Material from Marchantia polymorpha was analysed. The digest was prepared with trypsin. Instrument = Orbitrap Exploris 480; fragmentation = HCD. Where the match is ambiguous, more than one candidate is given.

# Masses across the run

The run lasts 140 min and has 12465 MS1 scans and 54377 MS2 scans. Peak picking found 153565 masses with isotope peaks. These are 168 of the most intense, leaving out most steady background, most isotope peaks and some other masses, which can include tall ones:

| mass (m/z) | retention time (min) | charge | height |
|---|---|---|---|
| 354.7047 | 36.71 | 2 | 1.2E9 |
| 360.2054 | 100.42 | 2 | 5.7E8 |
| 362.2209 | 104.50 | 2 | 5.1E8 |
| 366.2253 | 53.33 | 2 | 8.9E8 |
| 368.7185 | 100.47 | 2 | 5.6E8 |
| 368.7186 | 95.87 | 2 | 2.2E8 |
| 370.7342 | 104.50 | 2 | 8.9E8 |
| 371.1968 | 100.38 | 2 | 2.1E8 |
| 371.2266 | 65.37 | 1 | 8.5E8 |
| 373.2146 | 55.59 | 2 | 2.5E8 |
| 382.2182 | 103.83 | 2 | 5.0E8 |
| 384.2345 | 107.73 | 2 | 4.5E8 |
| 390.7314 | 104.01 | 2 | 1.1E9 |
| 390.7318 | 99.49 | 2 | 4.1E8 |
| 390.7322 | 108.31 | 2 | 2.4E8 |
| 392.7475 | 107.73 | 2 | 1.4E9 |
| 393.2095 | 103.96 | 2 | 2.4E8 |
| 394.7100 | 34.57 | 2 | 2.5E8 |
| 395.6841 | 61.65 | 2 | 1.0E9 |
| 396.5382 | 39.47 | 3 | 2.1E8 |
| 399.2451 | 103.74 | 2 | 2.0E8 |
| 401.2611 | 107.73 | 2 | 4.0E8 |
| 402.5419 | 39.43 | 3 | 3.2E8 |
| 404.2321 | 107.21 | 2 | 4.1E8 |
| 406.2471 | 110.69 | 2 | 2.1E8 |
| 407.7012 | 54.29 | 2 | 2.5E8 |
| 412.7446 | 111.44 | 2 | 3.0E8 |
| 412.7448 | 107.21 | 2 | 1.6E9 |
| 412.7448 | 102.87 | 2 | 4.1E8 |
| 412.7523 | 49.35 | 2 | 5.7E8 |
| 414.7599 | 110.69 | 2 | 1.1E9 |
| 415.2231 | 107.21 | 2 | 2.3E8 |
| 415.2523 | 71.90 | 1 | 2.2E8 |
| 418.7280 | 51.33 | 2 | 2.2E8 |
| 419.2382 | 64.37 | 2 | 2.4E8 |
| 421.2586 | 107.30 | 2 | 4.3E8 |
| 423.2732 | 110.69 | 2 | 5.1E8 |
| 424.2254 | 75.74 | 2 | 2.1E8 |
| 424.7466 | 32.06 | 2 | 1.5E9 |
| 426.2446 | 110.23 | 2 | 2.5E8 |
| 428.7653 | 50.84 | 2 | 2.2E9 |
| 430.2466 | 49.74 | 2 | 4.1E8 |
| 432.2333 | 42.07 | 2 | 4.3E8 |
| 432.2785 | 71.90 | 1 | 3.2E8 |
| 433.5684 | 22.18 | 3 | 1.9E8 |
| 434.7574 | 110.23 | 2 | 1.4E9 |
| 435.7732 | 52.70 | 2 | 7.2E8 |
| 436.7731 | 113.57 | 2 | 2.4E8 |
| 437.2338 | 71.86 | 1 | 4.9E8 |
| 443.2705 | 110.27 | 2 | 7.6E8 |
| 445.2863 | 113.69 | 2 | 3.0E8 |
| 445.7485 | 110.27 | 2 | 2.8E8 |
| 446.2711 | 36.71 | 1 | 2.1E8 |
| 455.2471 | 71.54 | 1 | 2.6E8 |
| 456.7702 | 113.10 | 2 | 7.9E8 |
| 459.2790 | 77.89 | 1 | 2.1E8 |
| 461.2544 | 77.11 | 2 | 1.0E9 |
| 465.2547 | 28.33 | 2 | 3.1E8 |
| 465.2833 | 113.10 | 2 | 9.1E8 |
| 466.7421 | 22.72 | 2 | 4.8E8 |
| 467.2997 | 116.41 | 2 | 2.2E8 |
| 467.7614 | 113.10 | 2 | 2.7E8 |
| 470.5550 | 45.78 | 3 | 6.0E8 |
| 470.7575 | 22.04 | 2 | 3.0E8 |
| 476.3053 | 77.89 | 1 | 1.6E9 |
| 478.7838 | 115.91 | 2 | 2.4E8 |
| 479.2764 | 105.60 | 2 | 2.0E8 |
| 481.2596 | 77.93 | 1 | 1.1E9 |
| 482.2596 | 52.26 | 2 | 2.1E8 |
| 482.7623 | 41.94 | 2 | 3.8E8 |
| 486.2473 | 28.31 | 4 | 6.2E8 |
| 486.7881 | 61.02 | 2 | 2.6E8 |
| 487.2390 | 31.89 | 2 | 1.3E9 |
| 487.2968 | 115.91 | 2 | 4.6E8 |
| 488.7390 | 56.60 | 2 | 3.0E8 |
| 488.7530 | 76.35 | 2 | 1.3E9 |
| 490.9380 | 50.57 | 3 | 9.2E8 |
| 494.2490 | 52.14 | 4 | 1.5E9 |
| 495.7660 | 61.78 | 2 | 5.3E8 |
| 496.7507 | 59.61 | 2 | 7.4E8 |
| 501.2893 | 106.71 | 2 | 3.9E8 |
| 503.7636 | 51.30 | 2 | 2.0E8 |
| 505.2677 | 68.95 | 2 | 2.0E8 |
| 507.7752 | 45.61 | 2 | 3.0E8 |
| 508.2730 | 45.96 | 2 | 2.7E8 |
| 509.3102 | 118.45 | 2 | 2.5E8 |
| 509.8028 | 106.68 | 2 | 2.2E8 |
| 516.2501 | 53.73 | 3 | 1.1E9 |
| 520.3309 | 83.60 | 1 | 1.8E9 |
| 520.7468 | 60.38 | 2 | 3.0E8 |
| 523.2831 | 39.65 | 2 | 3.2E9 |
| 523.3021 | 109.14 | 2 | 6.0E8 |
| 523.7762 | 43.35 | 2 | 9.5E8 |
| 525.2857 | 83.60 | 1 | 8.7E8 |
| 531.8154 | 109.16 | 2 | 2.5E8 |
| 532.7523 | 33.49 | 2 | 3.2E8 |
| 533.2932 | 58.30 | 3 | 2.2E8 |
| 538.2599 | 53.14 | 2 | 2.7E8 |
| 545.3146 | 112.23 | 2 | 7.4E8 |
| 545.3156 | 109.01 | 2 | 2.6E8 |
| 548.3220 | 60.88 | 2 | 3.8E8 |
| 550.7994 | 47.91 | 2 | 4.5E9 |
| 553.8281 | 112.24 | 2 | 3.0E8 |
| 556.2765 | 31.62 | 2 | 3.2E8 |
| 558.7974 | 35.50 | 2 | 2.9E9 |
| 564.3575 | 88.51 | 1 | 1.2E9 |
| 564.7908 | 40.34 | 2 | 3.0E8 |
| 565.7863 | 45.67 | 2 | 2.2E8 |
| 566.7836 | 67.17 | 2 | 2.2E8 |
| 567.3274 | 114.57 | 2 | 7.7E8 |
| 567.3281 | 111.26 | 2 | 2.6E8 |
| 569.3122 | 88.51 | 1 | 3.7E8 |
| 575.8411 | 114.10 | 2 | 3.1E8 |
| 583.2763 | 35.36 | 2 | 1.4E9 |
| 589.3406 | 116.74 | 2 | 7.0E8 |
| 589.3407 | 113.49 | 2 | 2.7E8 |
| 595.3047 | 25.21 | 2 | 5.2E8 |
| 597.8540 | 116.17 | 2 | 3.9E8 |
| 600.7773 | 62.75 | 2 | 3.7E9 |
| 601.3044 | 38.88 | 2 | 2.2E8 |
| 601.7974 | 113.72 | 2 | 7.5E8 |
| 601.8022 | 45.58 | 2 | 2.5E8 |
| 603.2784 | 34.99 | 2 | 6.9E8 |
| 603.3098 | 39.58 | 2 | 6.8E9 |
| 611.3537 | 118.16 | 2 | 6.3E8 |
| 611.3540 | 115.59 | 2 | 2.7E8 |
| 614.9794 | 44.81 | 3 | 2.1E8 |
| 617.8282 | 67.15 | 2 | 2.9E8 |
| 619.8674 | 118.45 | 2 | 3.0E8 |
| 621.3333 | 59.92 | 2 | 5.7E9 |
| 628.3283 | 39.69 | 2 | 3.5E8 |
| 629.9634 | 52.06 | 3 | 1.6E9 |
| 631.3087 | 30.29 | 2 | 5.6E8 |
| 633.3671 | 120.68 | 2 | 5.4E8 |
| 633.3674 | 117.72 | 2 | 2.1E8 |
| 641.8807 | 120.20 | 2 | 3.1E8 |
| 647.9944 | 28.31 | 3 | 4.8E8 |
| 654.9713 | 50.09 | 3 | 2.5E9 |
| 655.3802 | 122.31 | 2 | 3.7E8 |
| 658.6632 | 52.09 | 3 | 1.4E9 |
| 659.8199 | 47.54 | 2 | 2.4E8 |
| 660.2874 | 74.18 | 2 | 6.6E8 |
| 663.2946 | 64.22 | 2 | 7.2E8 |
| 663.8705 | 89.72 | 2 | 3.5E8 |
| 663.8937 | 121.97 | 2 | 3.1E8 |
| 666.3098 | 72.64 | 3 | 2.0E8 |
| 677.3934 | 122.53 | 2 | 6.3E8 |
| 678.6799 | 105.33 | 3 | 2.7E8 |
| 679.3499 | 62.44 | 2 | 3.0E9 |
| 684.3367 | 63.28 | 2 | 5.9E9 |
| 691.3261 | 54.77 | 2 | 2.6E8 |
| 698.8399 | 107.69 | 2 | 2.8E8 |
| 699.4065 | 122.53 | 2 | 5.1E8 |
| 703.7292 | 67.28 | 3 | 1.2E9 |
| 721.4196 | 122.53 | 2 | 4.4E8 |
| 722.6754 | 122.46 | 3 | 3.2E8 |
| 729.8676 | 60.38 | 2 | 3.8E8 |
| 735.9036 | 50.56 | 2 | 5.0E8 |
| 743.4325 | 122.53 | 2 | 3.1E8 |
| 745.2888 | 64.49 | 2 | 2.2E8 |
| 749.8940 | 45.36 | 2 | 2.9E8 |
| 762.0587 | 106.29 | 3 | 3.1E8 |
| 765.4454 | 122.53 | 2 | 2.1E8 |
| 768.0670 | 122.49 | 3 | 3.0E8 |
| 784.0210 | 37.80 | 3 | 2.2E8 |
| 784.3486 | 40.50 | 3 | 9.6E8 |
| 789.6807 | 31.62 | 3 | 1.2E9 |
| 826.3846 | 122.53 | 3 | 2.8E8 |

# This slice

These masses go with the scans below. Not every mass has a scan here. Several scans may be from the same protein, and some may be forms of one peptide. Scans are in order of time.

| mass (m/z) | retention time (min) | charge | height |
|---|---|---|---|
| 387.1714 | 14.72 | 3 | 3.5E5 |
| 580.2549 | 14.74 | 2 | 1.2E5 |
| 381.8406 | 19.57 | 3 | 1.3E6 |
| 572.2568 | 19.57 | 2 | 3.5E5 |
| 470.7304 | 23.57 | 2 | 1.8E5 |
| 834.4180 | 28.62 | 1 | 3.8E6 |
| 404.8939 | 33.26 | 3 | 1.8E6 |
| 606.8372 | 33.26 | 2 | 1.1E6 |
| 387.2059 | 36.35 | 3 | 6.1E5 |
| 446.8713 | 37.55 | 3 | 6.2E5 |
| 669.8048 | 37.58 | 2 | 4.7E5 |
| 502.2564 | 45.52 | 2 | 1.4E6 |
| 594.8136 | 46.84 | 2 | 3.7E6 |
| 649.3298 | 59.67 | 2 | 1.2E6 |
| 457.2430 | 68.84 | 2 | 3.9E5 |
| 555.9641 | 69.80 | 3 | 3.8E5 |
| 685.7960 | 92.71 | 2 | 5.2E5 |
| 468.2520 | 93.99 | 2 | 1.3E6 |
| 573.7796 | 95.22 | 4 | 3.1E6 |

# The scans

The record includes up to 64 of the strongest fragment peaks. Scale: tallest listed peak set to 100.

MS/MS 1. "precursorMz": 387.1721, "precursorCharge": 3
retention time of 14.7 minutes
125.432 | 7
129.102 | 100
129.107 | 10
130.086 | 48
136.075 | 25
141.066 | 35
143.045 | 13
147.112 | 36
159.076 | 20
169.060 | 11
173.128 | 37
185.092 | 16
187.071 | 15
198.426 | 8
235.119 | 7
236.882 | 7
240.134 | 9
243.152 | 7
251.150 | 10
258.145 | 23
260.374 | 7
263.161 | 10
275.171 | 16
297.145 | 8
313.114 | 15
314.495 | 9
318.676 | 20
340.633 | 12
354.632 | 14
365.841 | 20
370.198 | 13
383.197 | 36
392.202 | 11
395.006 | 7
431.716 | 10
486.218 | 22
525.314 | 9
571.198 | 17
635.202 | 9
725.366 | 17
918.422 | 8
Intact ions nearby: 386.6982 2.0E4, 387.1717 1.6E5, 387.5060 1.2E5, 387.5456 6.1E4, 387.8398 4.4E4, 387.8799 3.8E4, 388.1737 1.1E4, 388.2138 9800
Sequence: M[+15.9949]DNEEHLQK
Match probability: 0.98
Protein: non-specific serine/threonine protein kinase (AXG93_3052s1160, A0A176WKW2)
Ions assigned:
- 129.102: y1-H2O
- 130.086: y1-NH3
- 147.112: y1
- 383.197: y6-H2O²⁺
- 258.145: y2-NH3
- 365.841: precursor-CH4SO³⁺
- 318.676: y5-H2O²⁺
- 571.198: b5-CH4SO
- 275.171: y2
- 313.114: b3-CH4SO
- 392.202: y6²⁺
- 263.161: y4²⁺
- 635.202: b5
- 525.314: y4

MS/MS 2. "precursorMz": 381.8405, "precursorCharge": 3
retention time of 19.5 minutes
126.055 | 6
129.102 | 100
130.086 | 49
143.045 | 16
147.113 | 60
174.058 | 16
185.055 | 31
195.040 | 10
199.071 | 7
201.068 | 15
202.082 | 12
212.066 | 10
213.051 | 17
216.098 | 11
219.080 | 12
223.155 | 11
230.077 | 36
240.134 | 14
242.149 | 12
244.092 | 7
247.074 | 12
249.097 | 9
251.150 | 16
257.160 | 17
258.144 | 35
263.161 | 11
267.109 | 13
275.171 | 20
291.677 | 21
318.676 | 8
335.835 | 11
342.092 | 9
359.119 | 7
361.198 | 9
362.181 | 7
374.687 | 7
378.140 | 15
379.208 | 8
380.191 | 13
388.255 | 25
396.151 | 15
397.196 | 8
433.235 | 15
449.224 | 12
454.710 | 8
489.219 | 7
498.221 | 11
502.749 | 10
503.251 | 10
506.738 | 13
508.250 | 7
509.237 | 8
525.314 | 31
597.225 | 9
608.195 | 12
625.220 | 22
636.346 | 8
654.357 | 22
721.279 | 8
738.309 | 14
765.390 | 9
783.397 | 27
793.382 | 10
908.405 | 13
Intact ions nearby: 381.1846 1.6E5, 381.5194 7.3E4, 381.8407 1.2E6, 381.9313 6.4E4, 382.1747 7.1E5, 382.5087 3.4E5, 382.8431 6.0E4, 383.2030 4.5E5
Compared with scan 1, the neutral mass is about 15.99 Da lighter. The peaks in common include that scan's y1, y2, y4 and y4²⁺.
Sequence: MDNEEHLQK
Match probability: 0.99
Protein: non-specific serine/threonine protein kinase (AXG93_3052s1160, A0A176WKW2)
Ions assigned:
- 129.102: y1-H2O
- 147.113: y1
- 130.086: y1-NH3
- 258.144: y2-NH3
- 525.314: y4
- 783.397: y6
- 388.255: y3
- 654.357: y5
- 275.171: y2
- 257.160: y2-H2O
- 396.151: int EEH
- 378.140: int EEH-H2O
- 380.191: int EHL
- 506.738: y8²⁺
- 247.074: b2
- 449.224: y7²⁺
- 219.080: a2
- 498.221: y8-NH3²⁺
- 263.161: y4²⁺
- 765.390: y6-H2O
- 636.346: y5-H2O
- 379.208: int HLQ
- 509.237: int EEHL
- 318.676: y5-H2O²⁺
- 359.119: int DNE
- 362.181: int EHL-H2O
- 508.250: int EHLQ

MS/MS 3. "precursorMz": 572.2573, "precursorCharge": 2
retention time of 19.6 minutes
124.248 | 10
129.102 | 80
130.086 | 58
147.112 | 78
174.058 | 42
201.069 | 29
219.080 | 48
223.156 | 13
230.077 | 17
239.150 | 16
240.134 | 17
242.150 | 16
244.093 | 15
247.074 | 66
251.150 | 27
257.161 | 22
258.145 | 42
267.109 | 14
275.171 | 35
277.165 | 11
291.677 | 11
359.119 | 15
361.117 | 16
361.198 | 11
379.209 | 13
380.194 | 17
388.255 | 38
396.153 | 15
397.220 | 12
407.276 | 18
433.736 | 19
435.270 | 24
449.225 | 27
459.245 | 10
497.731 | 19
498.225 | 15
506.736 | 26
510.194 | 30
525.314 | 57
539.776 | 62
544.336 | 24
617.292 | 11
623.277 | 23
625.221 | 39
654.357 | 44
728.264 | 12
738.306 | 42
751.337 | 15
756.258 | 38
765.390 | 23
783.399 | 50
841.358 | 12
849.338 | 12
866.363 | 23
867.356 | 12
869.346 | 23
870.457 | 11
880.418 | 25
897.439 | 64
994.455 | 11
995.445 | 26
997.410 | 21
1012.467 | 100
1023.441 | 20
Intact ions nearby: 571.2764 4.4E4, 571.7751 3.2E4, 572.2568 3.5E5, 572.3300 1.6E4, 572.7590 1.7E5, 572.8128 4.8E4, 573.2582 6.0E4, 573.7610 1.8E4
The same neutral mass as scan 2, in a different charge state and at about the same time. Recurring here: that scan's y1, y2, y3, y4, y5, y6, y7²⁺ and y8²⁺.
Sequence: MDNEEHLQK
Match probability: 0.99
Protein: non-specific serine/threonine protein kinase (AXG93_3052s1160, A0A176WKW2)
Ions assigned:
- 1012.467: y8
- 129.102: y1-H2O
- 147.112: y1
- 247.074: b2
- 897.439: y7
- 130.086: y1-NH3
- 525.314: y4
- 783.399: y6
- 219.080: a2
- 654.357: y5
- 258.145: y2-NH3
- 388.255: y3
- 756.258: b6
- 275.171: y2
- 510.194: int NEEH
- 449.225: y7²⁺
- 251.150: int HL
- 506.736: y8²⁺
- 995.445: y8-NH3
- 880.418: y7-NH3
- 869.346: b7
- 765.390: y6-H2O
- 257.161: y2-H2O
- 997.410: b8
- 497.731: y8-H2O²⁺
- 230.077: int DN
- 380.194: int EHL
- 361.117: b3
- 242.150: int LQ
- 396.153: int EEH
- 498.225: y8-NH3²⁺
- 359.119: int DNE
- 244.093: int NE
- 267.109: int EH
- 379.209: int HLQ
- 223.156: int HL-CO
- 728.264: a6
- 994.455: y8-H2O

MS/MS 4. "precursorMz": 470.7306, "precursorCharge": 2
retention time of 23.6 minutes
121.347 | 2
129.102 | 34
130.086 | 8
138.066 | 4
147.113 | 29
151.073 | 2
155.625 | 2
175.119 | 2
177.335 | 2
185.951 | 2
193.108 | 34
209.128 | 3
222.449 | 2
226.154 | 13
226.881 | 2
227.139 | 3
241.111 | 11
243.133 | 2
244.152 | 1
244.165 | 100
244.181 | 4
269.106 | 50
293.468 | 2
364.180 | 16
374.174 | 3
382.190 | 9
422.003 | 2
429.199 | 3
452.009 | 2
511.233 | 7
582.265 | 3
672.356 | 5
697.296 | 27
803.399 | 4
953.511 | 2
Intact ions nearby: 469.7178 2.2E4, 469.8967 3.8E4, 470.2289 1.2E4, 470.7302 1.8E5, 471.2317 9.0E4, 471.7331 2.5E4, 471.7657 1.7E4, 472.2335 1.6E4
Sequence: HMLEADPK
Match probability: 0.99
Protein: non-specific serine/threonine protein kinase (AXG93_3052s1160, A0A176WKW2)
Ions assigned:
- 244.165: y2
- 269.106: b2
- 129.102: y1-H2O
- 147.113: y1
- 697.296: b6
- 364.180: b3-H2O
- 226.154: y2-H2O
- 241.111: a2
- 382.190: b3
- 130.086: y1-NH3
- 511.233: b4
- 672.356: y6
- 803.399: y7
- 582.265: b5
- 227.139: y2-NH3
- 429.199: int LEAD
- 374.174: int MLE
- 243.133: int LE

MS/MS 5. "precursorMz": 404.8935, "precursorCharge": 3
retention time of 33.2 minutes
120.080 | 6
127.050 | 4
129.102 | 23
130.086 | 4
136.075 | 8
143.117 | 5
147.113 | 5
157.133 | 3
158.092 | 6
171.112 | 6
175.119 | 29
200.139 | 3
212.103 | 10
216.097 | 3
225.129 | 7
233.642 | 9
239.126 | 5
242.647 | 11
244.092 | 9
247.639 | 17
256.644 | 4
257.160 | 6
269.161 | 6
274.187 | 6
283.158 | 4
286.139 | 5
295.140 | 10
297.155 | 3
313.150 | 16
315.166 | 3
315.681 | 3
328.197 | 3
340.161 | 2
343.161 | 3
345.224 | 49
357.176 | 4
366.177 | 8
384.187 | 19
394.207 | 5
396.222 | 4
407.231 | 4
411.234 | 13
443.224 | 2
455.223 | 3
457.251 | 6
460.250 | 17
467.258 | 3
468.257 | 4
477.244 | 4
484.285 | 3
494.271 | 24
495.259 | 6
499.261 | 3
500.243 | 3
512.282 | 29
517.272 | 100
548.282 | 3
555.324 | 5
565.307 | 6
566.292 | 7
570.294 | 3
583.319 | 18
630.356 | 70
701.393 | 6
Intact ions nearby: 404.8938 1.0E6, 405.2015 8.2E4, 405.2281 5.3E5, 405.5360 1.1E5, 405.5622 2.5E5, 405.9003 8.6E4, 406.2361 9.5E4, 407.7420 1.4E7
Sequence: KAPNTALGDAVR
Match probability: 0.99
Protein: non-specific serine/threonine protein kinase (AXG93_3052s1160, A0A176WKW2)
Ions assigned:
- 517.272: y5
- 630.356: y6
- 345.224: y3
- 512.282: b5
- 175.119: y1
- 494.271: b5-H2O
- 384.187: int APNT
- 583.319: b6
- 247.639: b5-H2O²⁺
- 460.250: y4
- 313.150: int PNT
- 411.234: b4
- 212.103: int PN
- 295.140: int PNT-H2O
- 244.092: int GDA
- 566.292: b6-NH3
- 171.112: int LG
- 495.259: b5-NH3
- 257.160: y2-NH3
- 274.187: y2
- 701.393: y7
- 565.307: b6-H2O
- 158.092: y1-NH3
- 394.207: b4-NH3
- 286.139: int LGD
- 555.324: a6
- 143.117: int LG-CO
- 283.158: b6-H2O²⁺
- 256.644: b5²⁺
- 357.176: int ALGD
- 200.139: b2
- 484.285: a5
- 500.243: y5-NH3
- 343.161: int GDAV
- 315.681: y6²⁺
- 328.197: y3-NH3
- 216.097: int NT
- 499.261: y5-H2O
- 443.224: y4-NH3

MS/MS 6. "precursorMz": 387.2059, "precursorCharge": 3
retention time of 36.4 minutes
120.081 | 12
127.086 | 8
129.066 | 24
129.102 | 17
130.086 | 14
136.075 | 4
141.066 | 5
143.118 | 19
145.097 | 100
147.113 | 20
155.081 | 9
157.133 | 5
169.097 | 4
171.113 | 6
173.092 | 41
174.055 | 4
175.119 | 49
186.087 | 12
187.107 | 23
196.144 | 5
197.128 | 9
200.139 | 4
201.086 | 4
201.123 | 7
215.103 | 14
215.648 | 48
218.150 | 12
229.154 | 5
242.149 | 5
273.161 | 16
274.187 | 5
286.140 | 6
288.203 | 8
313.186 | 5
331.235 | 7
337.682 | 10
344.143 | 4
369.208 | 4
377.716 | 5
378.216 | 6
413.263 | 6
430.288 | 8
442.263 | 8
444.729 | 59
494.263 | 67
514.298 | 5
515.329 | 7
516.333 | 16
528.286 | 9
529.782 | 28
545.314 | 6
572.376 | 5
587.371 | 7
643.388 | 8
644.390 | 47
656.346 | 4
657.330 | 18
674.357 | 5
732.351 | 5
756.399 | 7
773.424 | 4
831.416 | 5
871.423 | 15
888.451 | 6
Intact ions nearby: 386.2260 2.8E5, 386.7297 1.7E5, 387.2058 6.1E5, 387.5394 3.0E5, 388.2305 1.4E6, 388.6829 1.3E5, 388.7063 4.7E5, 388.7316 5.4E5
Sequence: TAVDVEDVRR
Match probability: 0.99
Protein: non-specific serine/threonine protein kinase (AXG93_3052s1160, A0A176WKW2)
Ions assigned:
- 145.097: a2
- 494.263: y8²⁺
- 444.729: y7²⁺
- 175.119: y1
- 215.648: y3²⁺
- 173.092: b2
- 529.782: y9²⁺
- 187.107: int VD-CO
- 143.118: int AV-CO
- 657.330: y5-NH3
- 273.161: y4²⁺
- 871.423: y7-NH3
- 215.103: int VD
- 337.682: y5²⁺
- 528.286: y4-NH3
- 155.081: b2-H2O
- 430.288: y3
- 756.399: y6-NH3
- 171.113: int AV
- 286.140: int AVD
- 545.314: y4
- 413.263: y3-NH3
- 888.451: y7
- 674.357: y5
- 656.346: y5-H2O
- 773.424: y6
- 344.143: int DVE

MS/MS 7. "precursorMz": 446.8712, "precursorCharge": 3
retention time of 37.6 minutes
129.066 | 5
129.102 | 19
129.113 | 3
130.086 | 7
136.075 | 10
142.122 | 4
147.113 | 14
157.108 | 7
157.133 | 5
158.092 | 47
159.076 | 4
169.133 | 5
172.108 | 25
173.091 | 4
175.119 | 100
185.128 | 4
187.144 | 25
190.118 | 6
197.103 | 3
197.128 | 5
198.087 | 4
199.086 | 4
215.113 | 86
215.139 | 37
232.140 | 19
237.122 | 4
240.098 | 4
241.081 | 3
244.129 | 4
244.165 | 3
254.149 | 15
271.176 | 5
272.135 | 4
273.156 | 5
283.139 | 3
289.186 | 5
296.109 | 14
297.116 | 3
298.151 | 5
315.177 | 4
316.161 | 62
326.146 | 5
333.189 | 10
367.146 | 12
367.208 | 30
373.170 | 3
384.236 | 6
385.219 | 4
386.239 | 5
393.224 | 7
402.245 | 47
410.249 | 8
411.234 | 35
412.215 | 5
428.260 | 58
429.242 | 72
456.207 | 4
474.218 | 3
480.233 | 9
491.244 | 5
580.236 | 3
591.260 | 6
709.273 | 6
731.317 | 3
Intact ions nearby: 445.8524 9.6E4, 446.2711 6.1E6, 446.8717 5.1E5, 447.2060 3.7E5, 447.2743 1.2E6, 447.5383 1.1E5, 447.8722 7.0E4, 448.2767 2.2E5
Sequence: DKETQEQLAC[+45.9877]K
Match probability: 0.90
Protein: non-specific serine/threonine protein kinase (AXG93_3052s1160, A0A176WKW2)
Ions assigned:
- 129.102: y1-H2O
- 296.109: y2
- 147.113: y1
- 367.146: y3
- 480.233: y4
- 130.086: y1-NH3
- 591.260: y5-NH3
- 244.129: b2
- 456.207: b4-H2O
- 373.170: b3
- 474.218: b4
- 731.317: b6

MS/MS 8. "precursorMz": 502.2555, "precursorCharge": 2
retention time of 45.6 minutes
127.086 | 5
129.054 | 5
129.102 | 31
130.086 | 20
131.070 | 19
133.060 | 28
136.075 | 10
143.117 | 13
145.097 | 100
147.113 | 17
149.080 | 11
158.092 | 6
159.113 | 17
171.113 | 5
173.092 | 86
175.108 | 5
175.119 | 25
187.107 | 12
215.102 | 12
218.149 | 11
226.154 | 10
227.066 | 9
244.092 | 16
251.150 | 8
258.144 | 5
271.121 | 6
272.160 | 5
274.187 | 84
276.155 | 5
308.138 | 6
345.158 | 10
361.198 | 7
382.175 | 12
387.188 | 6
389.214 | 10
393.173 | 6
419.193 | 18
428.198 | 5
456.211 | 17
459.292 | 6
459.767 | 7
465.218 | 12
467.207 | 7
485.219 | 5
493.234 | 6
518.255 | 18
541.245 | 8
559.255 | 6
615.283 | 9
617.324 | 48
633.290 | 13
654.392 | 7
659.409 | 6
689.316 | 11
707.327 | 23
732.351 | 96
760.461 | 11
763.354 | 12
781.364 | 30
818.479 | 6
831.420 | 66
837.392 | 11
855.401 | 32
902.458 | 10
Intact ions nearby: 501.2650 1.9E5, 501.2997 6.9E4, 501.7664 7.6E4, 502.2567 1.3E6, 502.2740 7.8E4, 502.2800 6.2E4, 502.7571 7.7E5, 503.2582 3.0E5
Compared with scan 6, this peptide measures about 156.10 Da lighter. Recurring here: that scan's b2 and y1. Moved by the same mass: that scan's y3 to 274.187 (y2 here), y4 to 389.214 (y3 here), y5 to 518.255 (y4 here), y6 to 617.324 (y5 here), y7 to 732.351 (y6 here).
Sequence: TAVDVEDVR
Match probability: 0.99
Protein: non-specific serine/threonine protein kinase (AXG93_3052s1160, A0A176WKW2)
Ions assigned:
- 145.097: a2
- 732.351: y6
- 173.092: b2
- 274.187: y2
- 831.420: y7
- 617.324: y5
- 175.119: y1
- 518.255: y4
- 143.117: int AV-CO
- 215.102: int VD
- 187.107: int VD-CO
- 389.214: y3
- 902.458: y8
- 158.092: y1-NH3
- 387.188: b4
- 272.160: b3
- 171.113: int AV

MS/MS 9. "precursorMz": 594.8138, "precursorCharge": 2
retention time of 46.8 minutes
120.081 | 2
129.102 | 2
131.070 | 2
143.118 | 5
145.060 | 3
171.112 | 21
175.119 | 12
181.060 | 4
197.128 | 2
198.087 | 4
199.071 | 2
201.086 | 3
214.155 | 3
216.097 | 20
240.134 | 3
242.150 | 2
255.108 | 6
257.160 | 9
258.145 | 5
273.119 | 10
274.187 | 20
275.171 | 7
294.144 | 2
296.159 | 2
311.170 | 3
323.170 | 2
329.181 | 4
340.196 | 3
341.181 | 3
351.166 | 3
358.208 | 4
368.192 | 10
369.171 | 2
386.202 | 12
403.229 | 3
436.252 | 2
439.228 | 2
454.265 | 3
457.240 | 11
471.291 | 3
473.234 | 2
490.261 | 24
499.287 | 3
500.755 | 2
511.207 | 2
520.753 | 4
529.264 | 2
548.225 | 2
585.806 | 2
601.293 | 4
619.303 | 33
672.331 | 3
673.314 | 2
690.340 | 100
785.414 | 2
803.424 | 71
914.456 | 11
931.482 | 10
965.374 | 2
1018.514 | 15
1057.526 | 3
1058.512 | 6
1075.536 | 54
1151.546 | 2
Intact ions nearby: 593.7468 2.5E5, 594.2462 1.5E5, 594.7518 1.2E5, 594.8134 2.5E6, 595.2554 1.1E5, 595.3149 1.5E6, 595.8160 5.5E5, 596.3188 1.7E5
Sequence: IGSQLAESEVR
Match probability: 0.99
Protein: non-specific serine/threonine protein kinase (AXG93_3052s1160, A0A176WKW2)
Ions assigned:
- 690.340: y6
- 803.424: y7
- 1075.536: y10
- 619.303: y5
- 490.261: y4
- 171.112: b2
- 216.097: int SQ
- 274.187: y2
- 1018.514: y9
- 175.119: y1
- 386.202: b4
- 457.240: y8-H2O²⁺
- 914.456: y8-NH3
- 931.482: y8
- 273.119: int GSQ
- 368.192: b4-H2O
- 257.160: y2-NH3
- 255.108: int GSQ-H2O
- 1058.512: y10-NH3
- 258.145: b3
- 143.118: a2
- 358.208: a4
- 198.087: int SQ-H2O
- 601.293: y5-H2O
- 329.181: int SQL
- 145.060: int GS
- 214.155: int QL-CO
- 1057.526: y10-H2O
- 201.086: int AE
- 240.134: b3-H2O
- 403.229: y3
- 471.291: a5
- 499.287: b5
- 311.170: int SQL-H2O
- 672.331: y6-H2O
- 529.264: y10-H2O²⁺
- 242.150: int QL
- 673.314: y6-NH3
- 785.414: y7-H2O
- 500.755: y9-H2O²⁺
- 473.234: y4-NH3
- 585.806: precursor-H2O²⁺

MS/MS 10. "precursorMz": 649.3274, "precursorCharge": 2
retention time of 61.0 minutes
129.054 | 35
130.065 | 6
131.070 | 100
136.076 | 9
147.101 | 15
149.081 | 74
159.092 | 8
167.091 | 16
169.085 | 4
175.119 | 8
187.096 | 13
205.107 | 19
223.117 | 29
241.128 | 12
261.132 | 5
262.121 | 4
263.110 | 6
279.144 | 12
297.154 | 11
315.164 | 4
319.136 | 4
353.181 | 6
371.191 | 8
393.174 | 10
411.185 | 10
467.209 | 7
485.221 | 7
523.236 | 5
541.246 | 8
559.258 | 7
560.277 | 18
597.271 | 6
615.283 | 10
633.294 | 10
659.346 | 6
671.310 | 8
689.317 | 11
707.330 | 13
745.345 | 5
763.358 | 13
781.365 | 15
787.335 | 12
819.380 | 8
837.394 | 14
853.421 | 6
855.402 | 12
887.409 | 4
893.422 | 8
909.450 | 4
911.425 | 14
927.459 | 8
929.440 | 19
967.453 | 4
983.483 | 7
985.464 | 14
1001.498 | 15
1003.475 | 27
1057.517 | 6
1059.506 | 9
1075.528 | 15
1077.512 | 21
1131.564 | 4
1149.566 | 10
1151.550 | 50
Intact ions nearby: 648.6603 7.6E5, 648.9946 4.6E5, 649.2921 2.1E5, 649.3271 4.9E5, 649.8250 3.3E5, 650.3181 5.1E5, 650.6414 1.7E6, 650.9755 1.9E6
Sequence: unassigned

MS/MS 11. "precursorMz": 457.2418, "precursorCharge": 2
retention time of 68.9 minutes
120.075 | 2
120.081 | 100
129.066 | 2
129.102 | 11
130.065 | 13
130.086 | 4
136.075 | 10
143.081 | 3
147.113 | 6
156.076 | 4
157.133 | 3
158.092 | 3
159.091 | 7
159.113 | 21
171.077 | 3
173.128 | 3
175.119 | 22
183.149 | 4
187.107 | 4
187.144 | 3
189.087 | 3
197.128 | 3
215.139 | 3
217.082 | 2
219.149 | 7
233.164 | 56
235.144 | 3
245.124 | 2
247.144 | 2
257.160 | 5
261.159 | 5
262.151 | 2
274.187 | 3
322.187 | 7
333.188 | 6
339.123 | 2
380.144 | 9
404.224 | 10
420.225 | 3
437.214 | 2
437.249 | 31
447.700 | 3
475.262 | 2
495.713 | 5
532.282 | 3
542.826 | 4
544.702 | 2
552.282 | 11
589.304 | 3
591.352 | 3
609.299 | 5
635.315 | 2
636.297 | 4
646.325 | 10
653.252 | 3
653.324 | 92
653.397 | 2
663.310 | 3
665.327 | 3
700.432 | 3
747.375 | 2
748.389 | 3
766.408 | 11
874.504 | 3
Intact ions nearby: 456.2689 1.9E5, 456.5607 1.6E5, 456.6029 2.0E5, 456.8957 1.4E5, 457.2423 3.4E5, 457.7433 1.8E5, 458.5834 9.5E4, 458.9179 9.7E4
Sequence: FLTDVYR
Match probability: 0.85
Other candidates: FLTDYVR (prob. 0.05)
Two adjacent residues could be the other way round.
Protein: Uncharacterized protein (AXG93_855s1110, A0A176VY58)
Ions assigned, assuming the first:
- 120.081: F immonium
- 653.324: y5
- 233.164: a2
- 437.249: y3
- 175.119: y1
- 766.408: y6
- 552.282: y4
- 136.075: Y immonium
- 261.159: b2
- 636.297: y5-NH3
- 187.144: int LT-CO
- 420.225: y3-NH3
- 197.128: int LT-H2O
- 215.139: int LT
- 158.092: y1-NH3
- 189.087: int TD-CO
- 635.315: y5-H2O
- 217.082: int TD
Likely interfering peptide: VFTSWTGGGAAASR/3 at m/z 456.56, with b2 247.144, y2 262.151, y3 333.188, y4 404.224, y5 475.262, y6 532.282, y7 589.304, y8 646.325, y9 747.375

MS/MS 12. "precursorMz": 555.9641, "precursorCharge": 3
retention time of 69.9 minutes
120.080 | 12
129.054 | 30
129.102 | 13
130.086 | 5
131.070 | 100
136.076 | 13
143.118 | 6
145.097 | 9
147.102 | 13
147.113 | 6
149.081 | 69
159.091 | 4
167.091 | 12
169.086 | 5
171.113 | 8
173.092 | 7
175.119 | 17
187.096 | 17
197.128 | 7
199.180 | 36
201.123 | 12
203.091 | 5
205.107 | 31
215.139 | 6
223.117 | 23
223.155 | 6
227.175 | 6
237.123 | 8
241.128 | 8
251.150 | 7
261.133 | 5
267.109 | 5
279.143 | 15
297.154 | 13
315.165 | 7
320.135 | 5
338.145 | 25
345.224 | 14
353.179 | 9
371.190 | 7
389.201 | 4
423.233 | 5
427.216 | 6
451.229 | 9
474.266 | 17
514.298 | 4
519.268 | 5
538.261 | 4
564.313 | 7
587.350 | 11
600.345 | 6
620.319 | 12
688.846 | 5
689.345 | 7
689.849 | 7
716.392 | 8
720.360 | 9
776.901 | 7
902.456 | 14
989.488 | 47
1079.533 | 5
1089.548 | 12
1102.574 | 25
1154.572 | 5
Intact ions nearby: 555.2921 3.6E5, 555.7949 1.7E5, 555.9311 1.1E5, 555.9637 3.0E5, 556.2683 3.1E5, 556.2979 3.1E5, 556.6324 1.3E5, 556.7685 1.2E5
Sequence: IIAEHLSGEEIEGLR
Match probability: 0.99
Protein: non-specific serine/threonine protein kinase (AXG93_3052s1160, A0A176WKW2)
Ions assigned:
- 989.488: y9
- 199.180: a2
- 1102.574: y10
- 338.145: int AEH
- 474.266: y4
- 175.119: y1
- 345.224: y3
- 902.456: y8
- 620.319: y11²⁺
- 587.350: y5
- 451.229: int IAEH
- 720.360: y13²⁺
- 716.392: y6
- 689.849: b13²⁺
- 776.901: y14²⁺
- 564.313: b5
- 227.175: b2
- 320.135: int AEH-H2O
- 1079.533: b10

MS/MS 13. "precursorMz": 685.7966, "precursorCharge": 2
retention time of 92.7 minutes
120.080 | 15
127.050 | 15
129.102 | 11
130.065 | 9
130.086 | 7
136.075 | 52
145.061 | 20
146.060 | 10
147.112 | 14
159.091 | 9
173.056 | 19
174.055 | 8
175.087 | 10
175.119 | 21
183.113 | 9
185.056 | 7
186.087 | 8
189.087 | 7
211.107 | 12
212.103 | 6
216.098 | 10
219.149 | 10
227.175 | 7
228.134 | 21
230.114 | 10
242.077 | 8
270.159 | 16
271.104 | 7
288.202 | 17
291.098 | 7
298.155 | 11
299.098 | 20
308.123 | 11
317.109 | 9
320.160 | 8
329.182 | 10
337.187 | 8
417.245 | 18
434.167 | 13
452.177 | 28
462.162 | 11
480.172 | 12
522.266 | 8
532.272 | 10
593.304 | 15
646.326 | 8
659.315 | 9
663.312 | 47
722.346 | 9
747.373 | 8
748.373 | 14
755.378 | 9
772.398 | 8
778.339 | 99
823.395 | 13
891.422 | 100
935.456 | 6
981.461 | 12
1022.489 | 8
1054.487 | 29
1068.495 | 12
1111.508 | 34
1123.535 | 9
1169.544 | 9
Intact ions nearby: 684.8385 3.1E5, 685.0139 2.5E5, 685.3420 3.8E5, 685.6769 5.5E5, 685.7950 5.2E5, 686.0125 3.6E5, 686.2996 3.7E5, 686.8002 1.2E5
Sequence: N[+0.9840]GSGYIDMDELR
Match probability: 0.99
Protein: non-specific serine/threonine protein kinase (AXG93_3052s1160, A0A176WKW2)
Ions assigned:
- 891.422: y7
- 778.339: y6
- 136.075: Y immonium
- 663.312: y5
- 1111.508: y9
- 1054.487: y8
- 452.177: a5
- 175.119: y1
- 299.098: b4-H2O
- 145.061: a2
- 173.056: b2
- 417.245: y3
- 288.202: y2
- 480.172: b5
- 308.123: int SGY
- 462.162: b5-H2O
- 532.272: y4
- 317.109: b4
- 242.077: b3-H2O

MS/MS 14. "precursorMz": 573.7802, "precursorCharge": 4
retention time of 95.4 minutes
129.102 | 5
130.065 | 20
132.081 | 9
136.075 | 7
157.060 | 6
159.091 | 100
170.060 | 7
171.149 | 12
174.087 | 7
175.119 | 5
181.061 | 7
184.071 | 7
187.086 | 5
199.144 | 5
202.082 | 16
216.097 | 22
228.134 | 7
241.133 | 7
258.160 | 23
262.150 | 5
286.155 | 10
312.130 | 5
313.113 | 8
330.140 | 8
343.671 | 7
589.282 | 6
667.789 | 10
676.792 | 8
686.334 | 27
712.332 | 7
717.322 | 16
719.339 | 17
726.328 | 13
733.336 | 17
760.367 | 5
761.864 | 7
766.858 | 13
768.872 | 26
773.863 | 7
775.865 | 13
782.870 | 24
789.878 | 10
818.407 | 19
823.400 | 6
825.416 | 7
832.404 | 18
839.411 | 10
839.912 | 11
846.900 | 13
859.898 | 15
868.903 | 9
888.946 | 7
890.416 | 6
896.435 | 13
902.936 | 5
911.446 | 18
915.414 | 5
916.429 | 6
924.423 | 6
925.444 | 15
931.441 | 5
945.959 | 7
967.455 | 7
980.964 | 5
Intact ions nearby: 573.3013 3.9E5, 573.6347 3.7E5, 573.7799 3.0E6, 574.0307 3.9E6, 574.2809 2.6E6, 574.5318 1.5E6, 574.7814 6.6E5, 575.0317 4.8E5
Sequence: no peptide assigned

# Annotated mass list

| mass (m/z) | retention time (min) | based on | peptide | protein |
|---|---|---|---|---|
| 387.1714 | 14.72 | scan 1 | M[+15.9949]DNEEHLQK | non-specific serine/threonine protein kinase (A0A176WKW2) |
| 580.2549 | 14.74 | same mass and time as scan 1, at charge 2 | M[+15.9949]DNEEHLQK | non-specific serine/threonine protein kinase (A0A176WKW2) |
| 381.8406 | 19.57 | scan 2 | MDNEEHLQK | non-specific serine/threonine protein kinase (A0A176WKW2) |
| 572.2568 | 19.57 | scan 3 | MDNEEHLQK | non-specific serine/threonine protein kinase (A0A176WKW2) |
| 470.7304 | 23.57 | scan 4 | HMLEADPK | non-specific serine/threonine protein kinase (A0A176WKW2) |
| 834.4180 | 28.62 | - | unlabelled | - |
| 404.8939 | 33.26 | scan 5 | KAPNTALGDAVR | non-specific serine/threonine protein kinase (A0A176WKW2) |
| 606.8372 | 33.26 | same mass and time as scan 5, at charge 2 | KAPNTALGDAVR | non-specific serine/threonine protein kinase (A0A176WKW2) |
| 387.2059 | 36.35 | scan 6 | TAVDVEDVRR | non-specific serine/threonine protein kinase (A0A176WKW2) |
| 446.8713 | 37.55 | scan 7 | DKETQEQLAC[+45.9877]K | non-specific serine/threonine protein kinase (A0A176WKW2) |
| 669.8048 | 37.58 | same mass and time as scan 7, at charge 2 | DKETQEQLAC[+45.9877]K | non-specific serine/threonine protein kinase (A0A176WKW2) |
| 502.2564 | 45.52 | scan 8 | TAVDVEDVR | non-specific serine/threonine protein kinase (A0A176WKW2) |
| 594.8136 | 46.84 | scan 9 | IGSQLAESEVR | non-specific serine/threonine protein kinase (A0A176WKW2) |
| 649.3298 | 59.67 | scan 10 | unlabelled | - |
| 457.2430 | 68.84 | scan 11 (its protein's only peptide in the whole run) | FLTDVYR | Uncharacterized protein (A0A176VY58) (rests on one peptide) |
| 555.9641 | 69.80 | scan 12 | IIAEHLSGEEIEGLR | non-specific serine/threonine protein kinase (A0A176WKW2) |
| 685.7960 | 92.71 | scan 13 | N[+0.9840]GSGYIDMDELR | non-specific serine/threonine protein kinase (A0A176WKW2) |
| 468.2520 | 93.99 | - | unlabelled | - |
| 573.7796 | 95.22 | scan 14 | unlabelled | - |

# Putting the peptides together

- Scans 1, 2, 3, 4, 5, 6, 7, 8, 9, 12 and 13: 9 peptides of non-specific serine/threonine protein kinase (AXG93_3052s1160, A0A176WKW2). These scans cover residues 162-172, 181-190, 380-387, 406-417, 436-450, 476-486, 515-523 and 531-542 of its 623 residues.